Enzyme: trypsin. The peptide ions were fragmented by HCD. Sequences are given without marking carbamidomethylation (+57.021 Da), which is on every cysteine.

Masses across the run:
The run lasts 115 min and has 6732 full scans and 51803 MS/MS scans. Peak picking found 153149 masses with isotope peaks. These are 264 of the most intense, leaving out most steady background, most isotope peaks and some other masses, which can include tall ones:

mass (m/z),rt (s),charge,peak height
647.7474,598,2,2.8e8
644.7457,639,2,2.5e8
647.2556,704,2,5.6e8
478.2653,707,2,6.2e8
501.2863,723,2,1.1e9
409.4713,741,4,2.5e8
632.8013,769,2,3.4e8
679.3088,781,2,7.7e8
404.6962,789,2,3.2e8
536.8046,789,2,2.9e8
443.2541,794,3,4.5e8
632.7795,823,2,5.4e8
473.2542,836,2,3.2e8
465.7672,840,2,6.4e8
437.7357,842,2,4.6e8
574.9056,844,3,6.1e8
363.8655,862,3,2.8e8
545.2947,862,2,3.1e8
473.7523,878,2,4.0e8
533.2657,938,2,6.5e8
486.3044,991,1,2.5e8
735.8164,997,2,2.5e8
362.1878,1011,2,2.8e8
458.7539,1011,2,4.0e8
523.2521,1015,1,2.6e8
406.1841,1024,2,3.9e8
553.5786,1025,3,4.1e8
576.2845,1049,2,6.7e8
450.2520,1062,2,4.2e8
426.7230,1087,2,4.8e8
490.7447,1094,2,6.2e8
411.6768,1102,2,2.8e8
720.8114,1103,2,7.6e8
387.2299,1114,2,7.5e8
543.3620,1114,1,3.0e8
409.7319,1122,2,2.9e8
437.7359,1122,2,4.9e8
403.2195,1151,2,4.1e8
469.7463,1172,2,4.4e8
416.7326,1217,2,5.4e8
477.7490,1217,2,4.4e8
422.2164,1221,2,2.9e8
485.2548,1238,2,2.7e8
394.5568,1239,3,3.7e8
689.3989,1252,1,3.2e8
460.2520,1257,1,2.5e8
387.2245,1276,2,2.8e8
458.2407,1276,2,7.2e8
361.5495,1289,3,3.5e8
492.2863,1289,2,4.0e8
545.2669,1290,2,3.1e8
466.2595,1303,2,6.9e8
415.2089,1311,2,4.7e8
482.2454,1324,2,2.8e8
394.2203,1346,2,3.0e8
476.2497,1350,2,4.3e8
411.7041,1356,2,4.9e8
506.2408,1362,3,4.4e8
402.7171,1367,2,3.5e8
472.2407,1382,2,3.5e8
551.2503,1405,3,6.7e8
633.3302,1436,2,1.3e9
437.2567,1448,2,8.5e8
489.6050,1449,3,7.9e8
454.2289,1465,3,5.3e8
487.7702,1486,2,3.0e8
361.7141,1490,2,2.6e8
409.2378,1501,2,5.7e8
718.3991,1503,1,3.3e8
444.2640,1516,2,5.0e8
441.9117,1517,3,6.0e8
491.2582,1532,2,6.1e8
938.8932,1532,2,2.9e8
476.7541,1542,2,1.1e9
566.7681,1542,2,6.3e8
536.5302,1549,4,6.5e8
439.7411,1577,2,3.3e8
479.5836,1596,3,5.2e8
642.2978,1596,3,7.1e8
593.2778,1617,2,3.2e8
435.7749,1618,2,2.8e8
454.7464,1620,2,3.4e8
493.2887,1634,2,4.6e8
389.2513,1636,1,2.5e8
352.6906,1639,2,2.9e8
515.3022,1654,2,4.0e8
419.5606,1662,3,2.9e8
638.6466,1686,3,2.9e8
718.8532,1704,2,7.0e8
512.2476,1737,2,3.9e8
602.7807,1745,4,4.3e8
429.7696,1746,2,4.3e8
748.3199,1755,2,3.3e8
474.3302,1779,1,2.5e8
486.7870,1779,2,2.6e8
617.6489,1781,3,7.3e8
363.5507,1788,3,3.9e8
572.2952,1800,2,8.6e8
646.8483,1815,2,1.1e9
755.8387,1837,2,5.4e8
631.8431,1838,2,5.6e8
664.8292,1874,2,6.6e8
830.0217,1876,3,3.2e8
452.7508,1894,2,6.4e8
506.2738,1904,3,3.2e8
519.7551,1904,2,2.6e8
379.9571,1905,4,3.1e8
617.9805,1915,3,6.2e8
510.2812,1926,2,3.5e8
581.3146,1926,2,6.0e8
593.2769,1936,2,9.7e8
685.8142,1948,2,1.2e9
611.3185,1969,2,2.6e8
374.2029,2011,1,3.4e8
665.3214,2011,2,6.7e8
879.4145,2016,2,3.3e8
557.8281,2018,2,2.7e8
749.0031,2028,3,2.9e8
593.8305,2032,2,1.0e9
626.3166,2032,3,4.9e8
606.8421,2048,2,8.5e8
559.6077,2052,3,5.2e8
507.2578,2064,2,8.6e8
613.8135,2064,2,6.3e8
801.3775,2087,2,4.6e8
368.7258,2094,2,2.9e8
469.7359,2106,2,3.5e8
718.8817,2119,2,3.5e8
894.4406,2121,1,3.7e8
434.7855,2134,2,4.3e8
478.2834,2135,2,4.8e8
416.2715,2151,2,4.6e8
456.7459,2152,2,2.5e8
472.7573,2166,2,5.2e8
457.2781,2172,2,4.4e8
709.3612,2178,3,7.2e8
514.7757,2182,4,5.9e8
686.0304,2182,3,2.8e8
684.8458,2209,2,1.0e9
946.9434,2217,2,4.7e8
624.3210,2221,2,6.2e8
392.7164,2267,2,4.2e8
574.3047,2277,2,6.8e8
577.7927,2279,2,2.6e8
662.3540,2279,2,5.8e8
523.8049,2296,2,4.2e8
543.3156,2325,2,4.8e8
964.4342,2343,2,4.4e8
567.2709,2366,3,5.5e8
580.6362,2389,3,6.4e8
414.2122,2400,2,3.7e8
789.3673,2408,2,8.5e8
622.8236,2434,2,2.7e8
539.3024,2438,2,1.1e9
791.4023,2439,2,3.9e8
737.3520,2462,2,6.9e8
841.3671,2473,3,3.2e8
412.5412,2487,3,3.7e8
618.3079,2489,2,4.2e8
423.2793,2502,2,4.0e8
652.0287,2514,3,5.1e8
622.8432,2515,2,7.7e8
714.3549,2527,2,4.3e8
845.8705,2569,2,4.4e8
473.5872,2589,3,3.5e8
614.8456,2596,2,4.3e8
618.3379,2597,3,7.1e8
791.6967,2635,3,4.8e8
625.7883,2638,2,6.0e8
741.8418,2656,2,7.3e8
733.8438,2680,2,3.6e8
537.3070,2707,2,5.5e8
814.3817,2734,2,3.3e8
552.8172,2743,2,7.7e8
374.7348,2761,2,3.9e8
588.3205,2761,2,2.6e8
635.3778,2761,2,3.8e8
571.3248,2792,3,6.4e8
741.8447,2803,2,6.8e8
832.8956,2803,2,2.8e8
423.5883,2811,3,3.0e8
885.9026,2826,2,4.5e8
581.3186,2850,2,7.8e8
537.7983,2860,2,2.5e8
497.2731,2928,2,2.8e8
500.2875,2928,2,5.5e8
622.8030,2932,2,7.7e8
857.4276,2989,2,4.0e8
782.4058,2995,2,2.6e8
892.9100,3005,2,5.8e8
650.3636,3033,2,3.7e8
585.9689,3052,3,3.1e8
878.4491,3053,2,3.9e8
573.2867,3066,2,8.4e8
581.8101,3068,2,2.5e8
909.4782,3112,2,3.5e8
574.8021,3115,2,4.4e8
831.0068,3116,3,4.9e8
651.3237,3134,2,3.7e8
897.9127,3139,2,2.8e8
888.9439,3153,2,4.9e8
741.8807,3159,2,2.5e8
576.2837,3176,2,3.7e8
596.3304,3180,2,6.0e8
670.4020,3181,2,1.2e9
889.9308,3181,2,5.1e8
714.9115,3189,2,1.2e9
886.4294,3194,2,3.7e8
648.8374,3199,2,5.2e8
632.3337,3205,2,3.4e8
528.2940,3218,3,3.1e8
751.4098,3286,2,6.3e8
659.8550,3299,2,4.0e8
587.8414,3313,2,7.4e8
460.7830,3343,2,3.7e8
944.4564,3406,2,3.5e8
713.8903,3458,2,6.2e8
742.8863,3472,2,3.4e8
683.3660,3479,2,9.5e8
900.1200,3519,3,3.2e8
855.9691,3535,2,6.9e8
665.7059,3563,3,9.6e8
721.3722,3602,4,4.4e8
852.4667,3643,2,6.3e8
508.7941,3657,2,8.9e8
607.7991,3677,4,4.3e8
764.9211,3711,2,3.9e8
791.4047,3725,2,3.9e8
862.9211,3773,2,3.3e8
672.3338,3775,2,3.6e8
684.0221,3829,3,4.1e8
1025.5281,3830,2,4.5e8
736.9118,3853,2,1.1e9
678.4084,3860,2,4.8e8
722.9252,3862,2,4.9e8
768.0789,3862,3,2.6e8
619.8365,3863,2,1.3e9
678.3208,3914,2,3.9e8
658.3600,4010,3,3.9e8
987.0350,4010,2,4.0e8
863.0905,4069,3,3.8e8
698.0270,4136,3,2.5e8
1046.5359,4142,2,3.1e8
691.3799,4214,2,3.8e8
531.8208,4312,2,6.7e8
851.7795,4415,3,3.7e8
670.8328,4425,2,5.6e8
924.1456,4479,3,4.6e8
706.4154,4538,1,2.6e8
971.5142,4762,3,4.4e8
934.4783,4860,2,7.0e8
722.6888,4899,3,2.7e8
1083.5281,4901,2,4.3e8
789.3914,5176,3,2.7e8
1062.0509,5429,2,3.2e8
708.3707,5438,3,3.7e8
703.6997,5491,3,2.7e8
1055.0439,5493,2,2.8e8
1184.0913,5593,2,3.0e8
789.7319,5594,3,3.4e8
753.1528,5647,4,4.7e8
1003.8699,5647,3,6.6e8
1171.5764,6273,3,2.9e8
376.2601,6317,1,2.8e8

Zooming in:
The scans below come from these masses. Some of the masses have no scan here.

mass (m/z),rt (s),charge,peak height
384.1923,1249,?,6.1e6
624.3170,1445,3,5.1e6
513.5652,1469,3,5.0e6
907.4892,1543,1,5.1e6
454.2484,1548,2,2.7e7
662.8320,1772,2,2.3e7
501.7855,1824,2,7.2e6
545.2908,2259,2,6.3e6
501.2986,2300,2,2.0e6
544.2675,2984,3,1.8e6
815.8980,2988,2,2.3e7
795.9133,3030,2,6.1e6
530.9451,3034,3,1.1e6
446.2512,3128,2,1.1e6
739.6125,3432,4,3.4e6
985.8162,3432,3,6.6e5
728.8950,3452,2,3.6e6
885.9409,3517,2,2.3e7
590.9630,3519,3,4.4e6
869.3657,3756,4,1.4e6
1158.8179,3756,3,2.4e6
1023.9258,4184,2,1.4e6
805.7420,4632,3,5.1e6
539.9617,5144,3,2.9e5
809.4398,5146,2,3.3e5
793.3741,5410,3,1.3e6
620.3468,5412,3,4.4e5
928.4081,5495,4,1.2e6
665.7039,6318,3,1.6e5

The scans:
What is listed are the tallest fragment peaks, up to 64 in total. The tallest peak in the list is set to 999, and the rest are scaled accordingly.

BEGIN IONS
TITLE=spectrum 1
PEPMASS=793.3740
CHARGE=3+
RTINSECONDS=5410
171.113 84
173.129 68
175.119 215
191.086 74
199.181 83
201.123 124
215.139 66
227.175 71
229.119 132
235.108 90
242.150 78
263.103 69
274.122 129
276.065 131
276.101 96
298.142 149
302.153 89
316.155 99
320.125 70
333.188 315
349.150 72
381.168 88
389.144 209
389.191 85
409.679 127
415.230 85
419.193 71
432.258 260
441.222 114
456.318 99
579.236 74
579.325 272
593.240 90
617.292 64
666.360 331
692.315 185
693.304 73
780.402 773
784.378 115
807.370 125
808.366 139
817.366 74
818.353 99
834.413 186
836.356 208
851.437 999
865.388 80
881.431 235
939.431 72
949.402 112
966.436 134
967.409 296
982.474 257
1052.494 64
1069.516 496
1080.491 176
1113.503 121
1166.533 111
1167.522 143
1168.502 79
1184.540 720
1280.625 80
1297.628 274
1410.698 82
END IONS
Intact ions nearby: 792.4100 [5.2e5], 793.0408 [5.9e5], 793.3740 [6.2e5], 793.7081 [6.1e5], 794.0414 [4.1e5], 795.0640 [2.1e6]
Candidate: LCDFGVSGMLIDSMANSFVGTR isolated at M+1 [confident, 99%]
What each peak is:
- 175.119: y1+
- 333.188: y3+
- 432.258: y4+
- 579.325: y5+
- 666.360: y6+
- 780.402: y7+
- 851.437: y8+
- 982.474: y9+
- 1069.516: y10+
- 1184.540: y11+
- 1297.628: y12+
- 1410.698: y13+
- 1052.494: y20++
- 274.122: b2+
- 389.144: b3+
- 593.240: b5+
- 692.315: b6+
- 836.356: b8+
- 967.409: b9+
- 1080.491: b10+
- 316.155: y3-NH3+
- 415.230: y4-NH3+
- 834.413: y8-NH3+
- 1166.533: y11-H2O+
- 1167.522: y11-NH3+
- 818.353: b8-H2O+
- 949.402: b9-H2O+
- 808.366: a8+
- 199.181: LI-CO internal
- 201.123: ID-CO internal
- 227.175: LI internal
- 229.119: ID internal
- 235.108: SF internal
- 263.103: DF internal
- 276.065: CD internal
- 276.101: SGM internal
- 302.153: GML internal
- 320.125: DFG internal
- 349.150: NSF internal
- 419.193: DFGV internal

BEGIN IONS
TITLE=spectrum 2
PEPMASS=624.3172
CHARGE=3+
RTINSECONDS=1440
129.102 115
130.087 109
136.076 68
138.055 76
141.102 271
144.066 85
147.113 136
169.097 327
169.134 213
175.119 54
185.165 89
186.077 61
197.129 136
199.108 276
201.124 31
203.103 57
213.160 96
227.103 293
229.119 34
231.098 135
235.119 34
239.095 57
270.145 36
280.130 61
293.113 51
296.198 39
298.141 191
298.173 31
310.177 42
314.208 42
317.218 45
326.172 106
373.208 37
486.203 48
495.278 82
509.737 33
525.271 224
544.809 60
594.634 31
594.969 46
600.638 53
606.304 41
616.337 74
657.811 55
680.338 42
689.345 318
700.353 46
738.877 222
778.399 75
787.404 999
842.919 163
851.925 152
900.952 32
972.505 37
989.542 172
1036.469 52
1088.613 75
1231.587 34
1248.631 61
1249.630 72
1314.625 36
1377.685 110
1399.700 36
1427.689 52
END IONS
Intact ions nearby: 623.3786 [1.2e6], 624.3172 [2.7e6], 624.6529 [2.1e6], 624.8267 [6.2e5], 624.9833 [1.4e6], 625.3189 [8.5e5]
Candidate: APEPVECVGSRPSSTGLK [confident, 99%]
What each peak is:
- 147.113: y1+
- 317.218: y3+
- 989.542: y10+
- 495.278: y10++
- 1088.613: y11+
- 544.809: y11++
- 1248.631: y12+
- 1377.685: y13+
- 689.345: y13++
- 738.877: y14++
- 787.404: y15++
- 525.271: y15+++
- 851.925: y16++
- 600.638: y17+++
- 169.097: b2+
- 298.141: b3+
- 129.102: y1-H2O+
- 130.087: y1-NH3+
- 201.124: y4-NH3++
- 972.505: y10-NH3+
- 680.338: y13-H2O++
- 778.399: y15-H2O++
- 842.919: y16-H2O++
- 280.130: b3-H2O+
- 141.102: a2+
- 270.145: a3+
- 169.134: PV-CO internal
- 197.129: PV internal
- 199.108: PE-CO internal
- 227.103: PE internal
- 229.119: VE internal
- 326.172: EPV internal
- 486.203: PVEC internal
- 1249.630: y12+ 13C

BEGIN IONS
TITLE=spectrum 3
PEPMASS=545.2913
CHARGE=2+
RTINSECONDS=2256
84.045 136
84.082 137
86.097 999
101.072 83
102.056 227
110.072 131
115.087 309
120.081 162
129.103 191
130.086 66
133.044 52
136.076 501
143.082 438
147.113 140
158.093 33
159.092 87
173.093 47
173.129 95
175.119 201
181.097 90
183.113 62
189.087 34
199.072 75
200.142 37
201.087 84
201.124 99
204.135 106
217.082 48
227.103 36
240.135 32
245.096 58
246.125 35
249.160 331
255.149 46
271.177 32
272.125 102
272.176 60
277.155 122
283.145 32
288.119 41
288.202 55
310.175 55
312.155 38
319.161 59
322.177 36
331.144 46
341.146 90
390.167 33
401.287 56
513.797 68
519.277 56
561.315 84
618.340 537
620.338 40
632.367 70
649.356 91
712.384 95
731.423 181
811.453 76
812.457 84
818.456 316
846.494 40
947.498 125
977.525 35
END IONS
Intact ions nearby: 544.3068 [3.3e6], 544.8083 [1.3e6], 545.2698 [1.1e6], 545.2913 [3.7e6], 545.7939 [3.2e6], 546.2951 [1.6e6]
Candidate: AAESIGCILR [confident, 99%]
What each peak is:
- 175.119: y1+
- 288.202: y2+
- 401.287: y3+
- 561.315: y4+
- 618.340: y5+
- 731.423: y6+
- 818.456: y7+
- 947.498: y8+
- 143.082: b2+
- 272.125: b3+
- 158.093: y1-NH3+
- 271.177: y2-NH3+
- 341.146: b4-H2O+
- 115.087: a2+
- 173.093: AE-CO internal
- 173.129: SI-CO internal
- 183.113: SI-H2O internal
- 189.087: ES-CO internal
- 199.072: ES-H2O internal
- 201.087: AE internal
- 201.124: SI internal
- 217.082: ES internal
- 288.119: AES internal
- 331.144: IGC internal
- 84.045: immonium E-H2O
- 86.097: immonium L/I
- 102.056: immonium E
- 133.044: immonium C(cam)

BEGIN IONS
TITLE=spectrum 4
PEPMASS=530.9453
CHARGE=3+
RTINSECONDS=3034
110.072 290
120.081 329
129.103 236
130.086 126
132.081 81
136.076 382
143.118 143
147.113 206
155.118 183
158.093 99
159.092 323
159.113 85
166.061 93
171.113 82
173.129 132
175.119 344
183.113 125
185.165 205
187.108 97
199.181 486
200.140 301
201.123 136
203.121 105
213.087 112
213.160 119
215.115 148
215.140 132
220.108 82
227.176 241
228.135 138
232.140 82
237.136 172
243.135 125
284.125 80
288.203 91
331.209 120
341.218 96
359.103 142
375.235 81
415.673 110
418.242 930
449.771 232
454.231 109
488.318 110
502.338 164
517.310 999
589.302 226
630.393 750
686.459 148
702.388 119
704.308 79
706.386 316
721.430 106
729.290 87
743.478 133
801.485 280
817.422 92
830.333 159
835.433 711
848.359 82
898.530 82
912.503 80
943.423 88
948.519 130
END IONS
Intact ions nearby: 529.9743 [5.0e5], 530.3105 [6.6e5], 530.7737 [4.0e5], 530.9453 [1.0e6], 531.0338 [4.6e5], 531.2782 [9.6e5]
Candidate: QTLECDTLLVSVGR [confident, 99%]
What each peak is:
- 175.119: y1+
- 232.140: y2+
- 331.209: y3+
- 418.242: y4+
- 517.310: y5+
- 630.393: y6+
- 743.478: y7+
- 158.093: y1-NH3+
- 215.115: y2-NH3+
- 213.087: b2-NH3+
- 454.231: b4-H2O+
- 729.290: b6-H2O+
- 830.333: b7-H2O+
- 943.423: b8-H2O+
Likely co-fragmented peptide: YPDAITLLR [z=2] - y2+ 288.203, y4+ 502.338, y6+ 686.459, y7+ 801.485, y8+ 898.530

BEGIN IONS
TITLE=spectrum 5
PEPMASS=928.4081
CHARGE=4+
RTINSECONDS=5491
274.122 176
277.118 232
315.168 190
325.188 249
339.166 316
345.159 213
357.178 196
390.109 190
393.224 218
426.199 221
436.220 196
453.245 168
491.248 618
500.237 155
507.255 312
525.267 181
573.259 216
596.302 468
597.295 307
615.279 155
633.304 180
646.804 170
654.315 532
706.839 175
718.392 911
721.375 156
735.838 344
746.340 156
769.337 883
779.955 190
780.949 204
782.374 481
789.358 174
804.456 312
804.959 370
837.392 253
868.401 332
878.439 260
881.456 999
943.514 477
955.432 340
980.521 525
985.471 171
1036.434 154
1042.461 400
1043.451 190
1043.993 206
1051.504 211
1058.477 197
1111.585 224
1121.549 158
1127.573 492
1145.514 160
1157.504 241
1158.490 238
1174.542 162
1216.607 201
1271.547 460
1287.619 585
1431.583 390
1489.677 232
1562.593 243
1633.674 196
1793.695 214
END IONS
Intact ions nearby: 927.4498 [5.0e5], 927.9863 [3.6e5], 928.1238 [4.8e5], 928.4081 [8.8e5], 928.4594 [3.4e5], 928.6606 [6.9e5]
Candidate: EINPAAGEFESLTELAMICAMCNDSSVDYNETK isolated at M+1 [confident, 99%]
What each peak is:
- 491.248: y4+
- 654.315: y5+
- 769.337: y6+
- 868.401: y7+
- 955.432: y8+
- 1042.461: y9+
- 1157.504: y10+
- 1271.547: y11+
- 1431.583: y12+
- 1562.593: y13+
- 1633.674: y14+
- 1793.695: y15+
- 357.178: b3+
- 525.267: b5+
- 596.302: b6+
- 782.374: b8+
- 1058.477: b10+
- 1145.514: b11+
- 426.199: y7-NH3++
- 339.166: b3-H2O+
- 436.220: b4-H2O+
- 507.255: b5-H2O+
- 325.188: INP internal
- 345.159: ICA internal
- 390.109: CND internal

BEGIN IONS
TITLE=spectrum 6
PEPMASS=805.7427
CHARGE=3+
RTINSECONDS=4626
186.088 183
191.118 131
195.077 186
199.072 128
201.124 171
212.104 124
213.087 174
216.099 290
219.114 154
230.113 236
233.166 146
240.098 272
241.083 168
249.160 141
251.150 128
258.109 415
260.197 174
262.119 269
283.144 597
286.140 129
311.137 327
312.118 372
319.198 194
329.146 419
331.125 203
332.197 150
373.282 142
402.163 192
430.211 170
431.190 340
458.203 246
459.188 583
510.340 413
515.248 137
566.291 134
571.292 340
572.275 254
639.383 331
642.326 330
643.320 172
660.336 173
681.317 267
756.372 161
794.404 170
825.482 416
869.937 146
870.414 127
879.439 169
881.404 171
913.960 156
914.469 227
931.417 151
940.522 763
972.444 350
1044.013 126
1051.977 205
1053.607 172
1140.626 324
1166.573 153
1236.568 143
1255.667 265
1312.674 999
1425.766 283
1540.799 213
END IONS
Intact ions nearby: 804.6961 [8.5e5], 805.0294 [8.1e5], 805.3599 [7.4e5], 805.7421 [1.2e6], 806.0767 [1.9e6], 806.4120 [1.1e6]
Candidate: QEAFLANTDLGDSLDSVEHLIK [confident, 99%]
What each peak is:
- 260.197: y2+
- 373.282: y3+
- 510.340: y4+
- 639.383: y5+
- 825.482: y7+
- 940.522: y8+
- 1053.607: y9+
- 1140.626: y10+
- 1255.667: y11+
- 1312.674: y12+
- 1425.766: y13+
- 1540.799: y14+
- 913.960: y17++
- 258.109: b2+
- 329.146: b3+
- 660.336: b6+
- 869.937: y16-NH3++
- 240.098: b2-H2O+
- 241.083: b2-NH3+
- 311.137: b3-H2O+
- 312.118: b3-NH3+
- 458.203: b4-H2O+
- 459.188: b4-NH3+
- 571.292: b5-H2O+
- 572.275: b5-NH3+
- 642.326: b6-H2O+
- 756.372: b7-H2O+
- 972.444: b9-H2O+
- 230.113: a2+
- 186.088: AN internal
- 191.118: AF-CO internal
- 201.124: SL internal
- 216.099: NT internal
- 219.114: AF internal
- 251.150: HL internal
- 286.140: DLG internal
- 331.125: NTD internal
- 332.197: AFL internal
- 402.163: ANTD internal
- 914.469: y17++ 13C

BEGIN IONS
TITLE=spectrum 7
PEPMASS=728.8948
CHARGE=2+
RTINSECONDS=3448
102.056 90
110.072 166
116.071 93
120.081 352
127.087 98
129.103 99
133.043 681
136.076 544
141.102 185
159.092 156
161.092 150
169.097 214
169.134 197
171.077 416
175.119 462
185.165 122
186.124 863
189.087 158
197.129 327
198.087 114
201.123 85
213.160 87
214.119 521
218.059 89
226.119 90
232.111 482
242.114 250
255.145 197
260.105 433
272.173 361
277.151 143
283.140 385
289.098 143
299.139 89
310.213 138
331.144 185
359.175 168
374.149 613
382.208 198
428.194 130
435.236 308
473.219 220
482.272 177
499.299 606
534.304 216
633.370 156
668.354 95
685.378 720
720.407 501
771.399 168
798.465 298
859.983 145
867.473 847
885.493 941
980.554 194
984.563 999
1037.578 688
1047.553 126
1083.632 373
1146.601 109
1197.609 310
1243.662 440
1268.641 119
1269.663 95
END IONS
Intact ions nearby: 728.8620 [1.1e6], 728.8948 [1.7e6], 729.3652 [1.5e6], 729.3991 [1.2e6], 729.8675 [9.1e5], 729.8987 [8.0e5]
Candidate: NVCVVSIWPGAVR [confident, 99%]
What each peak is:
- 175.119: y1+
- 499.299: y5+
- 685.378: y6+
- 798.465: y7+
- 885.493: y8+
- 984.563: y9+
- 1083.632: y10+
- 1243.662: y11+
- 214.119: b2+
- 374.149: b3+
- 473.219: b4+
- 482.272: y5-NH3+
- 668.354: y6-NH3+
- 186.124: a2+
- 201.123: SI internal
- 226.119: PGA internal
- 232.111: VC-CO internal
- 260.105: VC internal
- 359.175: VCV internal
- 133.043: immonium C(cam)
- 159.092: immonium W
Likely co-fragmented peptide: TSACGLFSVVYPR [z=2] - b2+ 189.087, y2+ 272.173, y3+ 435.236, y4+ 534.304, y5+ 633.370, y6+ 720.407, y7+ 867.473, y8+ 980.554, y9+ 1037.578, y10+ 1197.609, y11+ 1268.641

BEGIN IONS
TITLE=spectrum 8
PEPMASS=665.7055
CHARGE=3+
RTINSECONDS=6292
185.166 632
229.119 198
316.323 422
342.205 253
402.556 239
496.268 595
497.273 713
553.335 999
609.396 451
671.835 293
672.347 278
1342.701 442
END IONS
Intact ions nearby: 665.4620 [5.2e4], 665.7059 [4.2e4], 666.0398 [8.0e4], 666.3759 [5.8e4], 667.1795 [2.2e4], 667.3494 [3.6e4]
Candidate: unknown

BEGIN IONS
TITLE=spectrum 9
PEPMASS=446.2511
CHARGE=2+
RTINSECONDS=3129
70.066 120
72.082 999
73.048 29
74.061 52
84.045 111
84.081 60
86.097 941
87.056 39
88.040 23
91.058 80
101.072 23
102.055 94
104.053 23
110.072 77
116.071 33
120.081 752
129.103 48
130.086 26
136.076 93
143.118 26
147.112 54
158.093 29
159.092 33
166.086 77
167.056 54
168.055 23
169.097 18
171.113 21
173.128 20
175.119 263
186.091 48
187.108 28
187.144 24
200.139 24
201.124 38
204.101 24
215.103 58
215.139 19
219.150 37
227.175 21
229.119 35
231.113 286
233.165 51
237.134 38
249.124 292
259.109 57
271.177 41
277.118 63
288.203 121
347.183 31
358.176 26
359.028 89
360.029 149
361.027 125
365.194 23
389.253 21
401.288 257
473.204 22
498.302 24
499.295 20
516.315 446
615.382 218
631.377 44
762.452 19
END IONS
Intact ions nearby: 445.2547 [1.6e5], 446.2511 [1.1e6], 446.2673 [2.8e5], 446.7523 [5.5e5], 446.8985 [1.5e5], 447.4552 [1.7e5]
Candidate: EFVDLLR [confident, 99%]
What each peak is:
- 175.119: y1+
- 288.203: y2+
- 401.288: y3+
- 516.315: y4+
- 615.382: y5+
- 762.452: y6+
- 277.118: b2+
- 158.093: y1-NH3+
- 271.177: y2-NH3+
- 498.302: y4-H2O+
- 259.109: b2-H2O+
- 358.176: b3-H2O+
- 473.204: b4-H2O+
- 102.055: a1+
- 249.124: a2+
- 187.108: VD-CO internal
- 201.124: DL-CO internal
- 215.103: VD internal
- 227.175: LL internal
- 229.119: DL internal
- 72.082: immonium V
- 84.045: immonium E-H2O
- 86.097: immonium L/I
- 88.040: immonium D
- 120.081: immonium F

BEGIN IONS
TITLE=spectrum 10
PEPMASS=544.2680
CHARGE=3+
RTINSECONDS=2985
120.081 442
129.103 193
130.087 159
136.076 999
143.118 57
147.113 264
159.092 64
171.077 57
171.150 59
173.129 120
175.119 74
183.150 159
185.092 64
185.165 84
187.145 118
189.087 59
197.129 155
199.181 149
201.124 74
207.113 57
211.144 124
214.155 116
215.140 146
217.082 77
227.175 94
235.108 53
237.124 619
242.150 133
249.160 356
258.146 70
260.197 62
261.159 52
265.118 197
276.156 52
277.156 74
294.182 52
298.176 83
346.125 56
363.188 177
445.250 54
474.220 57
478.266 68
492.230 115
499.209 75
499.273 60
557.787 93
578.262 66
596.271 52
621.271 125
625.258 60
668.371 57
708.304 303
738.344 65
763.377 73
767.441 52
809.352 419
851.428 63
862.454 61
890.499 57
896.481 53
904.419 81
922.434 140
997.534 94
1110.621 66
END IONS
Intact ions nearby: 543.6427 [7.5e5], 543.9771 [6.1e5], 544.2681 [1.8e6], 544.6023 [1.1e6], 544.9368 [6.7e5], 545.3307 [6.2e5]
Candidate: TYFSPLLTSEESEK [confident, 99%]
What each peak is:
- 147.113: y1+
- 276.156: y2+
- 363.188: y3+
- 492.230: y4+
- 621.271: y5+
- 708.304: y6+
- 809.352: y7+
- 922.434: y8+
- 265.118: b2+
- 596.271: b5+
- 129.103: y1-H2O+
- 130.087: y1-NH3+
- 258.146: y2-H2O+
- 474.220: y4-H2O+
- 904.419: y8-H2O+
- 557.787: y10-H2O++
- 578.262: b5-H2O+
- 237.124: a2+
- 171.077: TS-H2O internal
- 183.150: PL-CO internal
- 185.092: SP internal
- 187.145: LT-CO internal
- 189.087: TS internal
- 197.129: LT-H2O internal
- 199.181: LL-CO internal
- 207.113: FS-CO internal
- 211.144: PL internal
- 215.140: LT internal
- 217.082: SE internal
- 227.175: LL internal
- 235.108: FS internal
- 298.176: SPL internal
- 346.125: SEE internal
- 120.081: immonium F
- 136.076: immonium Y
Likely co-fragmented peptide: YLQLLTEEHQIIK [z=3] - y2+ 260.197, b2+ 277.156, y6+ 767.441, y7+ 896.481, y8+ 997.534, y9+ 1110.621

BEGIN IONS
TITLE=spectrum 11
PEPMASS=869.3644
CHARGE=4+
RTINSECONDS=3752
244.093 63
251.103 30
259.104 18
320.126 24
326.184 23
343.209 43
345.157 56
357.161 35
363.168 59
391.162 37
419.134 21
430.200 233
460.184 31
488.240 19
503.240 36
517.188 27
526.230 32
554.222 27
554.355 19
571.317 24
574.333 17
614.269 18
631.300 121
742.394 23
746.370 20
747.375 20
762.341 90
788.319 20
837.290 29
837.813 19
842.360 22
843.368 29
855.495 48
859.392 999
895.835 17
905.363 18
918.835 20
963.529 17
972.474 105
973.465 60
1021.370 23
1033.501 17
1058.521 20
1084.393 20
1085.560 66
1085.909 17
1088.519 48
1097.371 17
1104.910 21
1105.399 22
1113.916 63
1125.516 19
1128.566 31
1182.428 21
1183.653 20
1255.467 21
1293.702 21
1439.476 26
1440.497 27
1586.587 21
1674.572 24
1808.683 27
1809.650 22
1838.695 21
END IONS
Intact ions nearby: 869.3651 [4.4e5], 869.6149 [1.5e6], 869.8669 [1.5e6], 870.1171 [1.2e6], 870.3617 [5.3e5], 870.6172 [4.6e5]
Candidate: ADGFYSFGECSDHYTACSNGYLIPMQCPAR [probable, 90%]
What each peak is:
- 343.209: y3+
- 503.240: y4+
- 631.300: y5+
- 762.341: y6+
- 859.392: y7+
- 430.200: y7++
- 972.474: y8+
- 1085.560: y9+
- 244.093: b3+
- 391.162: b4+
- 554.222: b5+
- 788.319: b7+
- 1808.683: b16+
- 1113.916: b20++
- 326.184: y3-NH3+
- 614.269: y5-NH3+
- 842.360: y7-NH3+
- 895.835: b16-H2O++
- 1104.910: b20-H2O++
- 1105.399: b20-NH3++
- 363.168: a4+
- 526.230: a5+
- 251.103: YS internal
- 259.104: SNG internal
- 320.126: DGF internal
- 357.161: PMQ internal
- 419.134: CSNG internal
- 517.188: PMQC internal

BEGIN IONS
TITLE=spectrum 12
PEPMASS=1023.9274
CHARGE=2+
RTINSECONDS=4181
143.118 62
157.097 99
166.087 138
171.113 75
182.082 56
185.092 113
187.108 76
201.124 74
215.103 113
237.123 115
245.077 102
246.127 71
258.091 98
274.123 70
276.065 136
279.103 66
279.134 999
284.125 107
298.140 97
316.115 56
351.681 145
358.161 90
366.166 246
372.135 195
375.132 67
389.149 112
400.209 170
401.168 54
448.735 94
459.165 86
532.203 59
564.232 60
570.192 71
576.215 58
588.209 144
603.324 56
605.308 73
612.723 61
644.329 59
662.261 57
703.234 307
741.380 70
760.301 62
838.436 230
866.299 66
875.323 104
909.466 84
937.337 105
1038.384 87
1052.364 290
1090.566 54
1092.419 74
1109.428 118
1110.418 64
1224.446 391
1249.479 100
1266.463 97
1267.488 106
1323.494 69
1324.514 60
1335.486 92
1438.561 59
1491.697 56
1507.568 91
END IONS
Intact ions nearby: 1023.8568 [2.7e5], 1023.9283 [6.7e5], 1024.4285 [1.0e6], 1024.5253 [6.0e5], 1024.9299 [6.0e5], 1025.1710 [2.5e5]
Candidate: TAPCNSEDYADVDCLVAF [confident, 99%]
What each peak is:
- 166.087: y1+
- 237.123: y2+
- 760.301: b7+
- 875.323: b8+
- 1038.384: b9+
- 1109.428: b10+
- 1224.446: b11+
- 1323.494: b12+
- 1438.561: b13+

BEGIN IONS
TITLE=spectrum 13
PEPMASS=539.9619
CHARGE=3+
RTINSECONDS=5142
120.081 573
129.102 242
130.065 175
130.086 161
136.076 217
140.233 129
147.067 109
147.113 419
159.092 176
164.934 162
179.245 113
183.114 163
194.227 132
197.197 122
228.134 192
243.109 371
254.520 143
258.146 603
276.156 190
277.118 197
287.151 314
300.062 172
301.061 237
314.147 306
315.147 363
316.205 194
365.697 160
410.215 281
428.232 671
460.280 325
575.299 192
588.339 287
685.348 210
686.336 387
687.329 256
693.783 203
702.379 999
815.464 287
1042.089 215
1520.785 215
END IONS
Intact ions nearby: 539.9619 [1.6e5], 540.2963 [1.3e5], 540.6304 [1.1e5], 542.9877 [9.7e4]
Candidate: QWLFEVLNQALEK [confident, 99%]
What each peak is:
- 147.113: y1+
- 276.156: y2+
- 460.280: y4+
- 588.339: y5+
- 702.379: y6+
- 815.464: y7+
- 315.147: b2+
- 428.232: b3+
- 575.299: b4+
- 129.102: y1-H2O+
- 130.086: y1-NH3+
- 258.146: y2-H2O+
- 685.348: y6-NH3+
- 410.215: b3-H2O+
- 686.336: b5-H2O+
- 287.151: a2+
- 228.134: LN internal
- 243.109: NQ internal
- 277.118: FE internal
- 314.147: NQA internal
- 120.081: immonium F
- 159.092: immonium W

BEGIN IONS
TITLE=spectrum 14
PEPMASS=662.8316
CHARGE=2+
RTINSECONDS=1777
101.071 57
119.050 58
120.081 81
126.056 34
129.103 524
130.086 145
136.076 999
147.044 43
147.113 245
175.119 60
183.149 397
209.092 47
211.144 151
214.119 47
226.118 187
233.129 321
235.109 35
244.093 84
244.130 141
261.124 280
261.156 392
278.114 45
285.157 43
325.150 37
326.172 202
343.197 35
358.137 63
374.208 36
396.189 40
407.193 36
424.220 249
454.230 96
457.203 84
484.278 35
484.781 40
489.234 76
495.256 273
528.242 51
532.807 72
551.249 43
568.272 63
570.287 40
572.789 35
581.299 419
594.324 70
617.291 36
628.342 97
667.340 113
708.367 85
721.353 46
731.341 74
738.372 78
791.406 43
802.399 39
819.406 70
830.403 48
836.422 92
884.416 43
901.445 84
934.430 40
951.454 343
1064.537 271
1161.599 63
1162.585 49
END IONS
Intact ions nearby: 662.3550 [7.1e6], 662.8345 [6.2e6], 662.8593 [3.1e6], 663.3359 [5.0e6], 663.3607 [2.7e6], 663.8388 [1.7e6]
Candidate: YPLDQNVAYNK [confident, 99%]
What each peak is:
- 147.113: y1+
- 261.156: y2+
- 424.220: y3+
- 495.256: y4+
- 594.324: y5+
- 708.367: y6+
- 836.422: y7+
- 951.454: y8+
- 1064.537: y9+
- 1161.599: y10+
- 581.299: y10++
- 261.124: b2+
- 374.208: b3+
- 489.234: b4+
- 617.291: b5+
- 731.341: b6+
- 830.403: b7+
- 901.445: b8+
- 129.103: y1-H2O+
- 130.086: y1-NH3+
- 244.130: y2-NH3+
- 407.193: y3-NH3+
- 819.406: y7-NH3+
- 934.430: y8-NH3+
- 572.789: y10-NH3++
- 884.416: b8-NH3+
- 233.129: a2+
- 183.149: PL-CO internal
- 211.144: PL internal
- 214.119: NV internal
- 235.109: AY internal
- 244.093: DQ internal
- 278.114: YN internal
- 285.157: NVA internal
- 326.172: PLD internal
- 358.137: DQN internal
- 454.230: PLDQ internal
- 457.203: DQNV internal
- 568.272: PLDQN internal
- 667.340: PLDQNV internal
- 101.071: immonium Q
- 136.076: immonium Y

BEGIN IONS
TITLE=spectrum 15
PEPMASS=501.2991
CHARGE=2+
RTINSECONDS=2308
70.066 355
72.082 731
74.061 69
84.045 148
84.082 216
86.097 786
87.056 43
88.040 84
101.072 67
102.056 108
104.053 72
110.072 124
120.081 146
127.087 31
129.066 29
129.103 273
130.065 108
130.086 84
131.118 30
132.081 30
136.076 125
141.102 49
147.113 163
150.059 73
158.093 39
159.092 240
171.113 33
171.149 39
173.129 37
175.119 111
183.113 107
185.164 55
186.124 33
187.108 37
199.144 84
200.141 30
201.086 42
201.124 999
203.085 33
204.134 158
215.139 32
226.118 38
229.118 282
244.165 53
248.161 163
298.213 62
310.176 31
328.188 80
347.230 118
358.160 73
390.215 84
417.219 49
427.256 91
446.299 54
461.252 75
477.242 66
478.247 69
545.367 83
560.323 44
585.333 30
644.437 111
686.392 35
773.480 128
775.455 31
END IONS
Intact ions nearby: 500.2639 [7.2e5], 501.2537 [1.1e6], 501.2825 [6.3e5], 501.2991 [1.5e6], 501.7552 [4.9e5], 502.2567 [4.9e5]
Candidate: DLEVVVVTK [confident, 99%]
What each peak is:
- 147.113: y1+
- 248.161: y2+
- 347.230: y3+
- 446.299: y4+
- 545.367: y5+
- 644.437: y6+
- 773.480: y7+
- 229.118: b2+
- 358.160: b3+
- 129.103: y1-H2O+
- 130.086: y1-NH3+
- 215.139: y4-NH3++
- 88.040: a1+
- 201.124: a2+
- 171.149: VV-CO internal
- 199.144: VV internal
- 298.213: VVV internal
- 310.176: EVV-H2O internal
- 328.188: EVV internal
- 427.256: EVVV internal
- 72.082: immonium V
- 74.061: immonium T
- 84.045: immonium E-H2O
- 84.082: immonium K-NH3
- 86.097: immonium L/I
- 102.056: immonium E

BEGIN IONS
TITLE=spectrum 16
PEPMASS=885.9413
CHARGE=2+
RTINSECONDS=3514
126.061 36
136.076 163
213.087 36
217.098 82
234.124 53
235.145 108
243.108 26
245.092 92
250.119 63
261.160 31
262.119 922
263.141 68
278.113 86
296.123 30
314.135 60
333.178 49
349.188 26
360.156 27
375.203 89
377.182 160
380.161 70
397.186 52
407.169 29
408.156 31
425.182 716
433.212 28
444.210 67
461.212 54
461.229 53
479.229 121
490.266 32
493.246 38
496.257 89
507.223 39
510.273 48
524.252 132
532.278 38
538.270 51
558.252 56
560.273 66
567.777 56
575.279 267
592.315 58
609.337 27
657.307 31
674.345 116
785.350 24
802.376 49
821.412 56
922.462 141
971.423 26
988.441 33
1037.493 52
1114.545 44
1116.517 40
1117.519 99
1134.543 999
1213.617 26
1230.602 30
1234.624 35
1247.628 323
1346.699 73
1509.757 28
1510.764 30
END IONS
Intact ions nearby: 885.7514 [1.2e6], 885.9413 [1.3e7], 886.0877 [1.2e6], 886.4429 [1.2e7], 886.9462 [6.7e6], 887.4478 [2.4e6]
Candidate: FNYVLPDTFVNQGEK [confident, 99%]
What each peak is:
- 333.178: y3+
- 575.279: y5+
- 674.345: y6+
- 821.412: y7+
- 922.462: y8+
- 1037.493: y9+
- 1134.543: y10+
- 567.777: y10++
- 1247.628: y11+
- 1346.699: y12+
- 1509.757: y13+
- 262.119: b2+
- 425.182: b3+
- 524.252: b4+
- 444.210: y4-NH3+
- 558.252: y5-NH3+
- 1117.519: y10-NH3+
- 1230.602: y11-NH3+
- 245.092: b2-NH3+
- 407.169: b3-H2O+
- 408.156: b3-NH3+
- 507.223: b4-NH3+
- 234.124: a2+
- 397.186: a3+
- 496.257: a4+
- 213.087: PD internal
- 235.145: YV-CO internal
- 243.108: NQ internal
- 250.119: NY-CO internal
- 263.141: YV internal
- 278.113: NY internal
- 296.123: PDT-H2O internal
- 314.135: PDT internal
- 377.182: NYV internal
- 490.266: NYVL internal
- 560.273: PDTFV internal
- 136.076: immonium Y
- 1510.764: y13+ 13C

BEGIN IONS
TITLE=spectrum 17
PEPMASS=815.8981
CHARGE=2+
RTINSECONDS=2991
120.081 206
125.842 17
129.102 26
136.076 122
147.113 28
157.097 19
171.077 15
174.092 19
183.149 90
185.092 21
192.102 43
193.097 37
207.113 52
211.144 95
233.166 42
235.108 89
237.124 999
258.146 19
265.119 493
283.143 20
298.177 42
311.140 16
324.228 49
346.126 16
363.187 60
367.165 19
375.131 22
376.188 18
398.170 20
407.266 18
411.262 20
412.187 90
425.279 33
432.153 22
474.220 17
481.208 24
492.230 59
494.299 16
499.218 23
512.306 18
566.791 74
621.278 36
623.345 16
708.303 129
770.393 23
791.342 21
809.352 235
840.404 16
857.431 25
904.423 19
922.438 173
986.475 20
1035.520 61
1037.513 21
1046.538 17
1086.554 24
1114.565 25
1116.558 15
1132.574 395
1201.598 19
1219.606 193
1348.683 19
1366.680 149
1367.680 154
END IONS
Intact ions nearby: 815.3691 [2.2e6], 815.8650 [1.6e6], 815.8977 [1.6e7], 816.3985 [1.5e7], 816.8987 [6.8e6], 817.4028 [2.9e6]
Same neutral mass as scan 10, in a different charge state and at about the same time. Recurring here: scan 10's b2+, y1+, y3+, y4+, y5+, y6+, y7+ and y8+.
Candidate: TYFSPLLTSEESEK [confident, 99%]
What each peak is:
- 147.113: y1+
- 363.187: y3+
- 492.230: y4+
- 621.278: y5+
- 708.303: y6+
- 809.352: y7+
- 922.438: y8+
- 1035.520: y9+
- 1132.574: y10+
- 566.791: y10++
- 1219.606: y11+
- 1366.680: y12+
- 265.119: b2+
- 412.187: b3+
- 499.218: b4+
- 129.102: y1-H2O+
- 258.146: y2-H2O+
- 474.220: y4-H2O+
- 791.342: y7-H2O+
- 904.423: y8-H2O+
- 1114.565: y10-H2O+
- 1201.598: y11-H2O+
- 481.208: b4-H2O+
- 237.124: a2+
- 157.097: SP-CO internal
- 183.149: PL-CO internal
- 185.092: SP internal
- 207.113: FS-CO internal
- 211.144: PL internal
- 235.108: FS internal
- 283.143: YF-CO internal
- 298.177: SPL internal
- 311.140: YF internal
- 324.228: PLL internal
- 346.126: SEE internal
- 398.170: YFS internal
- 411.262: SPLL internal
- 425.279: PLLT internal
- 512.306: PLLTS internal
- 120.081: immonium F
- 136.076: immonium Y
- 1367.680: y12+ 13C

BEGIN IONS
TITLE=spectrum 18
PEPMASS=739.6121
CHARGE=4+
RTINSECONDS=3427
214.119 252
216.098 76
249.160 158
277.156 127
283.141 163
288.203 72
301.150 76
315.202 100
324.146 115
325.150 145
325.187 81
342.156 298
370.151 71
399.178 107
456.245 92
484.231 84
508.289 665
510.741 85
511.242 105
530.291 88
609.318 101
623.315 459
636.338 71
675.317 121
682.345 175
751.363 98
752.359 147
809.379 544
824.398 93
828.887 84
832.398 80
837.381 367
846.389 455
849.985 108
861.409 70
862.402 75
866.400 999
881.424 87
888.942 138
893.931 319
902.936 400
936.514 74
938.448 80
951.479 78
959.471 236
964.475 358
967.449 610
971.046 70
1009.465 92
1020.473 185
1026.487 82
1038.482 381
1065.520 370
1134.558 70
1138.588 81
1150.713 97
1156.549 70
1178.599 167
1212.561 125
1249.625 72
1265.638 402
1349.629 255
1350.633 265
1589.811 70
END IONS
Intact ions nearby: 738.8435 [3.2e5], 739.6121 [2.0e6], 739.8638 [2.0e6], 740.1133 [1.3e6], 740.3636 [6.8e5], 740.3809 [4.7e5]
Candidate: GHFGPINTMAWHPSGTIIATGGEDGYIR [confident, 99%]
What each peak is:
- 288.203: y2+
- 508.289: y4+
- 623.315: y5+
- 752.359: y6+
- 809.379: y7+
- 866.400: y8+
- 967.449: y9+
- 484.231: y9++
- 1038.482: y10+
- 342.156: b3+
- 399.178: b4+
- 609.318: b6+
- 824.398: b8+
- 1026.487: b10+
- 1212.561: b11+
- 1349.629: b12+
- 675.317: b12++
- 846.389: b16++
- 902.936: b17++
- 959.471: b18++
- 1020.473: y10-H2O+
- 510.741: y10-H2O++
- 1134.558: y11-NH3+
- 324.146: b3-H2O+
- 1009.465: b10-NH3+
- 837.381: b16-H2O++
- 893.931: b17-H2O++
- 1065.520: b21-NH3++
- 216.098: NT internal
- 249.160: YI-CO internal
- 277.156: YI internal
- 325.187: PIN internal
- 456.245: PSGTI internal
- 511.242: y10-H2O++ 13C
- 1350.633: b12+ 13C

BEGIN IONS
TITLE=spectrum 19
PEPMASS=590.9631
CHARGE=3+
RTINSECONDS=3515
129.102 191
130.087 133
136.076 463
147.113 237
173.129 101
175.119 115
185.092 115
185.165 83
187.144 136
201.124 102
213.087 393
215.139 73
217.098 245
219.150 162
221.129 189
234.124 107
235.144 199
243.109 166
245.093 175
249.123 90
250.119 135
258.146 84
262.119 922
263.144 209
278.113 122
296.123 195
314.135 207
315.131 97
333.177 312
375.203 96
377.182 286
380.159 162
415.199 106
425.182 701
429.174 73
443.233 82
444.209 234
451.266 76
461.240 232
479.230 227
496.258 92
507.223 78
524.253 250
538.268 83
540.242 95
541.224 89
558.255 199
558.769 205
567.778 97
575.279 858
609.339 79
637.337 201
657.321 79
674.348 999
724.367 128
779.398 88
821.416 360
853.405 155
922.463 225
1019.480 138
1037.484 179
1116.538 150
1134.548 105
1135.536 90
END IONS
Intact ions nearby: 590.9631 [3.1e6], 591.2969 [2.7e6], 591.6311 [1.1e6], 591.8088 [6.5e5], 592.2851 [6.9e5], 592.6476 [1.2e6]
The same neutral mass as scan 16, in a different charge state and at about the same time. The peaks in common include that scan's y3+, y5+, y6+, y7+, y8+, y9+, y10+ and y10++.
Candidate: FNYVLPDTFVNQGEK [confident, 99%]
What each peak is:
- 147.113: y1+
- 333.177: y3+
- 461.240: y4+
- 575.279: y5+
- 674.348: y6+
- 821.416: y7+
- 922.463: y8+
- 1037.484: y9+
- 1134.548: y10+
- 567.778: y10++
- 262.119: b2+
- 425.182: b3+
- 524.253: b4+
- 637.337: b5+
- 129.102: y1-H2O+
- 130.087: y1-NH3+
- 258.146: y2-H2O+
- 444.209: y4-NH3+
- 558.255: y5-NH3+
- 657.321: y6-NH3+
- 1019.480: y9-H2O+
- 1116.538: y10-H2O+
- 558.769: y10-H2O++
- 245.093: b2-NH3+
- 507.223: b4-NH3+
- 234.124: a2+
- 496.258: a4+
- 609.339: a5+
- 185.092: PD-CO internal
- 213.087: PD internal
- 221.129: TF-CO internal
- 243.109: NQ internal
- 249.123: TF internal
- 250.119: NY-CO internal
- 278.113: NY internal
- 296.123: PDT-H2O internal
- 314.135: PDT internal
- 315.131: QGE internal
- 377.182: NYV internal
- 429.174: NQGE internal
- 136.076: immonium Y

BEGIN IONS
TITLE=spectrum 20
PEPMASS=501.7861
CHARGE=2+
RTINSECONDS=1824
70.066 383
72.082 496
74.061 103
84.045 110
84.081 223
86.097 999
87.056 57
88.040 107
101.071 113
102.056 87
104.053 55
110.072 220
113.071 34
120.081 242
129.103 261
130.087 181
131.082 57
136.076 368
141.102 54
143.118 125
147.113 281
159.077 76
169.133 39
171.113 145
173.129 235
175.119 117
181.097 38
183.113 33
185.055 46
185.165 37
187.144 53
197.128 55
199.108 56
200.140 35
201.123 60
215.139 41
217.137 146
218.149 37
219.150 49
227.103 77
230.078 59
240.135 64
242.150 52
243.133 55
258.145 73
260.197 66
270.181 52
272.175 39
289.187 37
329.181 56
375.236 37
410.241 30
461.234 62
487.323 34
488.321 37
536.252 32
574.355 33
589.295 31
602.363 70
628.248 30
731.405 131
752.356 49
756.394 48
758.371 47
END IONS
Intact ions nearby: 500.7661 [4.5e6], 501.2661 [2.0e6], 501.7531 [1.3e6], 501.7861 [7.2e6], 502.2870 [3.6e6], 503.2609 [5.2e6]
Candidate: TGIENLTVR [confident, 99%]
What each peak is:
- 175.119: y1+
- 375.236: y3+
- 488.321: y4+
- 602.363: y5+
- 731.405: y6+
- 159.077: b2+
- 74.061: a1+
- 131.082: a2+
- 329.181: NLT internal
- 72.082: immonium V
- 84.045: immonium E-H2O
- 86.097: immonium L/I
- 87.056: immonium N
- 102.056: immonium E

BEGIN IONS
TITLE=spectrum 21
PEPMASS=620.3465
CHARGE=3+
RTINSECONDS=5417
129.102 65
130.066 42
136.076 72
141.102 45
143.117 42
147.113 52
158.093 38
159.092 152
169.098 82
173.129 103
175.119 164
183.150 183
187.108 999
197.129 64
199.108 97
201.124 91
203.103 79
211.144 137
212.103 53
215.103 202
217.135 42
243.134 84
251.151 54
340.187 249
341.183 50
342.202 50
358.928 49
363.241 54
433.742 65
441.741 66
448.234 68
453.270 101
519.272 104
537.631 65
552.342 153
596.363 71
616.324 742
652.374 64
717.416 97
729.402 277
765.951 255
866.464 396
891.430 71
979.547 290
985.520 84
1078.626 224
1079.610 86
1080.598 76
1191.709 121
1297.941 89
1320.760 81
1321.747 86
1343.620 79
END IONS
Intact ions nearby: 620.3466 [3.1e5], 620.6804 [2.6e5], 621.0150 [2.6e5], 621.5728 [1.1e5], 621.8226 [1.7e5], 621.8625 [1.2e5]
Candidate: DVNPLEIVLHLPALCR [confident, 99%]
What each peak is:
- 175.119: y1+
- 448.234: y3+
- 519.272: y4+
- 616.324: y5+
- 729.402: y6+
- 866.464: y7+
- 433.742: y7++
- 979.547: y8+
- 1078.626: y9+
- 1191.709: y10+
- 596.363: y10++
- 1320.760: y11+
- 717.416: y12++
- 765.951: y13++
- 215.103: b2+
- 158.093: y1-NH3+
- 652.374: y11-NH3++
- 187.108: a2+
- 141.102: PA-CO internal
- 169.098: PA internal
- 183.150: PL-CO internal
- 211.144: PL internal
- 212.103: NP internal
- 243.134: LE internal
- 251.151: LH internal
- 340.187: PLE internal
- 342.202: EIV internal
- 453.270: PLEI internal
- 552.342: PLEIV internal

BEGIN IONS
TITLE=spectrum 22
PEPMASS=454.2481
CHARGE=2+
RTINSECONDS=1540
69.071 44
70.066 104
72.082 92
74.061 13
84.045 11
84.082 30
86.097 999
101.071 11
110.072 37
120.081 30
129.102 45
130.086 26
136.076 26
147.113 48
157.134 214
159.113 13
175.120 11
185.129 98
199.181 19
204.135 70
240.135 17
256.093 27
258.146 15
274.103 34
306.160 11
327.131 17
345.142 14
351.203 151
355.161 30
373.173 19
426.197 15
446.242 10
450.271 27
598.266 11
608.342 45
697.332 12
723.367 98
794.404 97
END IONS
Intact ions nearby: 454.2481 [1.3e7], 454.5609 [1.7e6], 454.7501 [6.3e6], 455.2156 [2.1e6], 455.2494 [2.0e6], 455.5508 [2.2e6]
Candidate: IADGTVFGK [confident, 99%]
What each peak is:
- 147.113: y1+
- 204.135: y2+
- 351.203: y3+
- 450.271: y4+
- 608.342: y6+
- 723.367: y7+
- 794.404: y8+
- 185.129: b2+
- 129.102: y1-H2O+
- 130.086: y1-NH3+
- 157.134: a2+
- 240.135: GTV-H2O internal
- 256.093: DGT-H2O internal
- 258.146: GTV internal
- 274.103: DGT internal
- 345.142: ADGT internal
- 373.173: DGTV internal
- 72.082: immonium V
- 74.061: immonium T
- 84.082: immonium K-NH3
- 86.097: immonium L/I
- 120.081: immonium F

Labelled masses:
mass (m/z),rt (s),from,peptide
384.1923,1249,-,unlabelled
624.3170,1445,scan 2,APEPVECVGSRPSSTGLK
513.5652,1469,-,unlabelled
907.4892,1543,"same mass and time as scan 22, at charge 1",IADGTVFGK
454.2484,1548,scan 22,IADGTVFGK
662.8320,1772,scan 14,YPLDQNVAYNK
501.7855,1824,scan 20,TGIENLTVR
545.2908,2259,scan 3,AAESIGCILR
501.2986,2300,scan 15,DLEVVVVTK
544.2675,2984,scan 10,TYFSPLLTSEESEK
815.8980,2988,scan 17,TYFSPLLTSEESEK
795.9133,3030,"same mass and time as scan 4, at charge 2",QTLECDTLLVSVGR
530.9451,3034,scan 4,QTLECDTLLVSVGR
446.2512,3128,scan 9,EFVDLLR
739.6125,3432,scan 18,GHFGPINTMAWHPSGTIIATGGEDGYIR
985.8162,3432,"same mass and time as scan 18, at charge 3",GHFGPINTMAWHPSGTIIATGGEDGYIR
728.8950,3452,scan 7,NVCVVSIWPGAVR
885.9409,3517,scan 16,FNYVLPDTFVNQGEK
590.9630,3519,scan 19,FNYVLPDTFVNQGEK
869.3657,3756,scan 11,ADGFYSFGECSDHYTACSNGYLIPMQCPAR
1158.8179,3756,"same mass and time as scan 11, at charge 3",ADGFYSFGECSDHYTACSNGYLIPMQCPAR
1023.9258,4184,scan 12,TAPCNSEDYADVDCLVAF
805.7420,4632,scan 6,QEAFLANTDLGDSLDSVEHLIK
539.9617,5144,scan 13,QWLFEVLNQALEK
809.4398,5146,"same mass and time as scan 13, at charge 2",QWLFEVLNQALEK
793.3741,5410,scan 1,LCDFGVSGMLIDSMANSFVGTR isolated at M+1
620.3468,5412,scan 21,DVNPLEIVLHLPALCR
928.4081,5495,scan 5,EINPAAGEFESLTELAMICAMCNDSSVDYNETK isolated at M+1
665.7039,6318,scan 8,unlabelled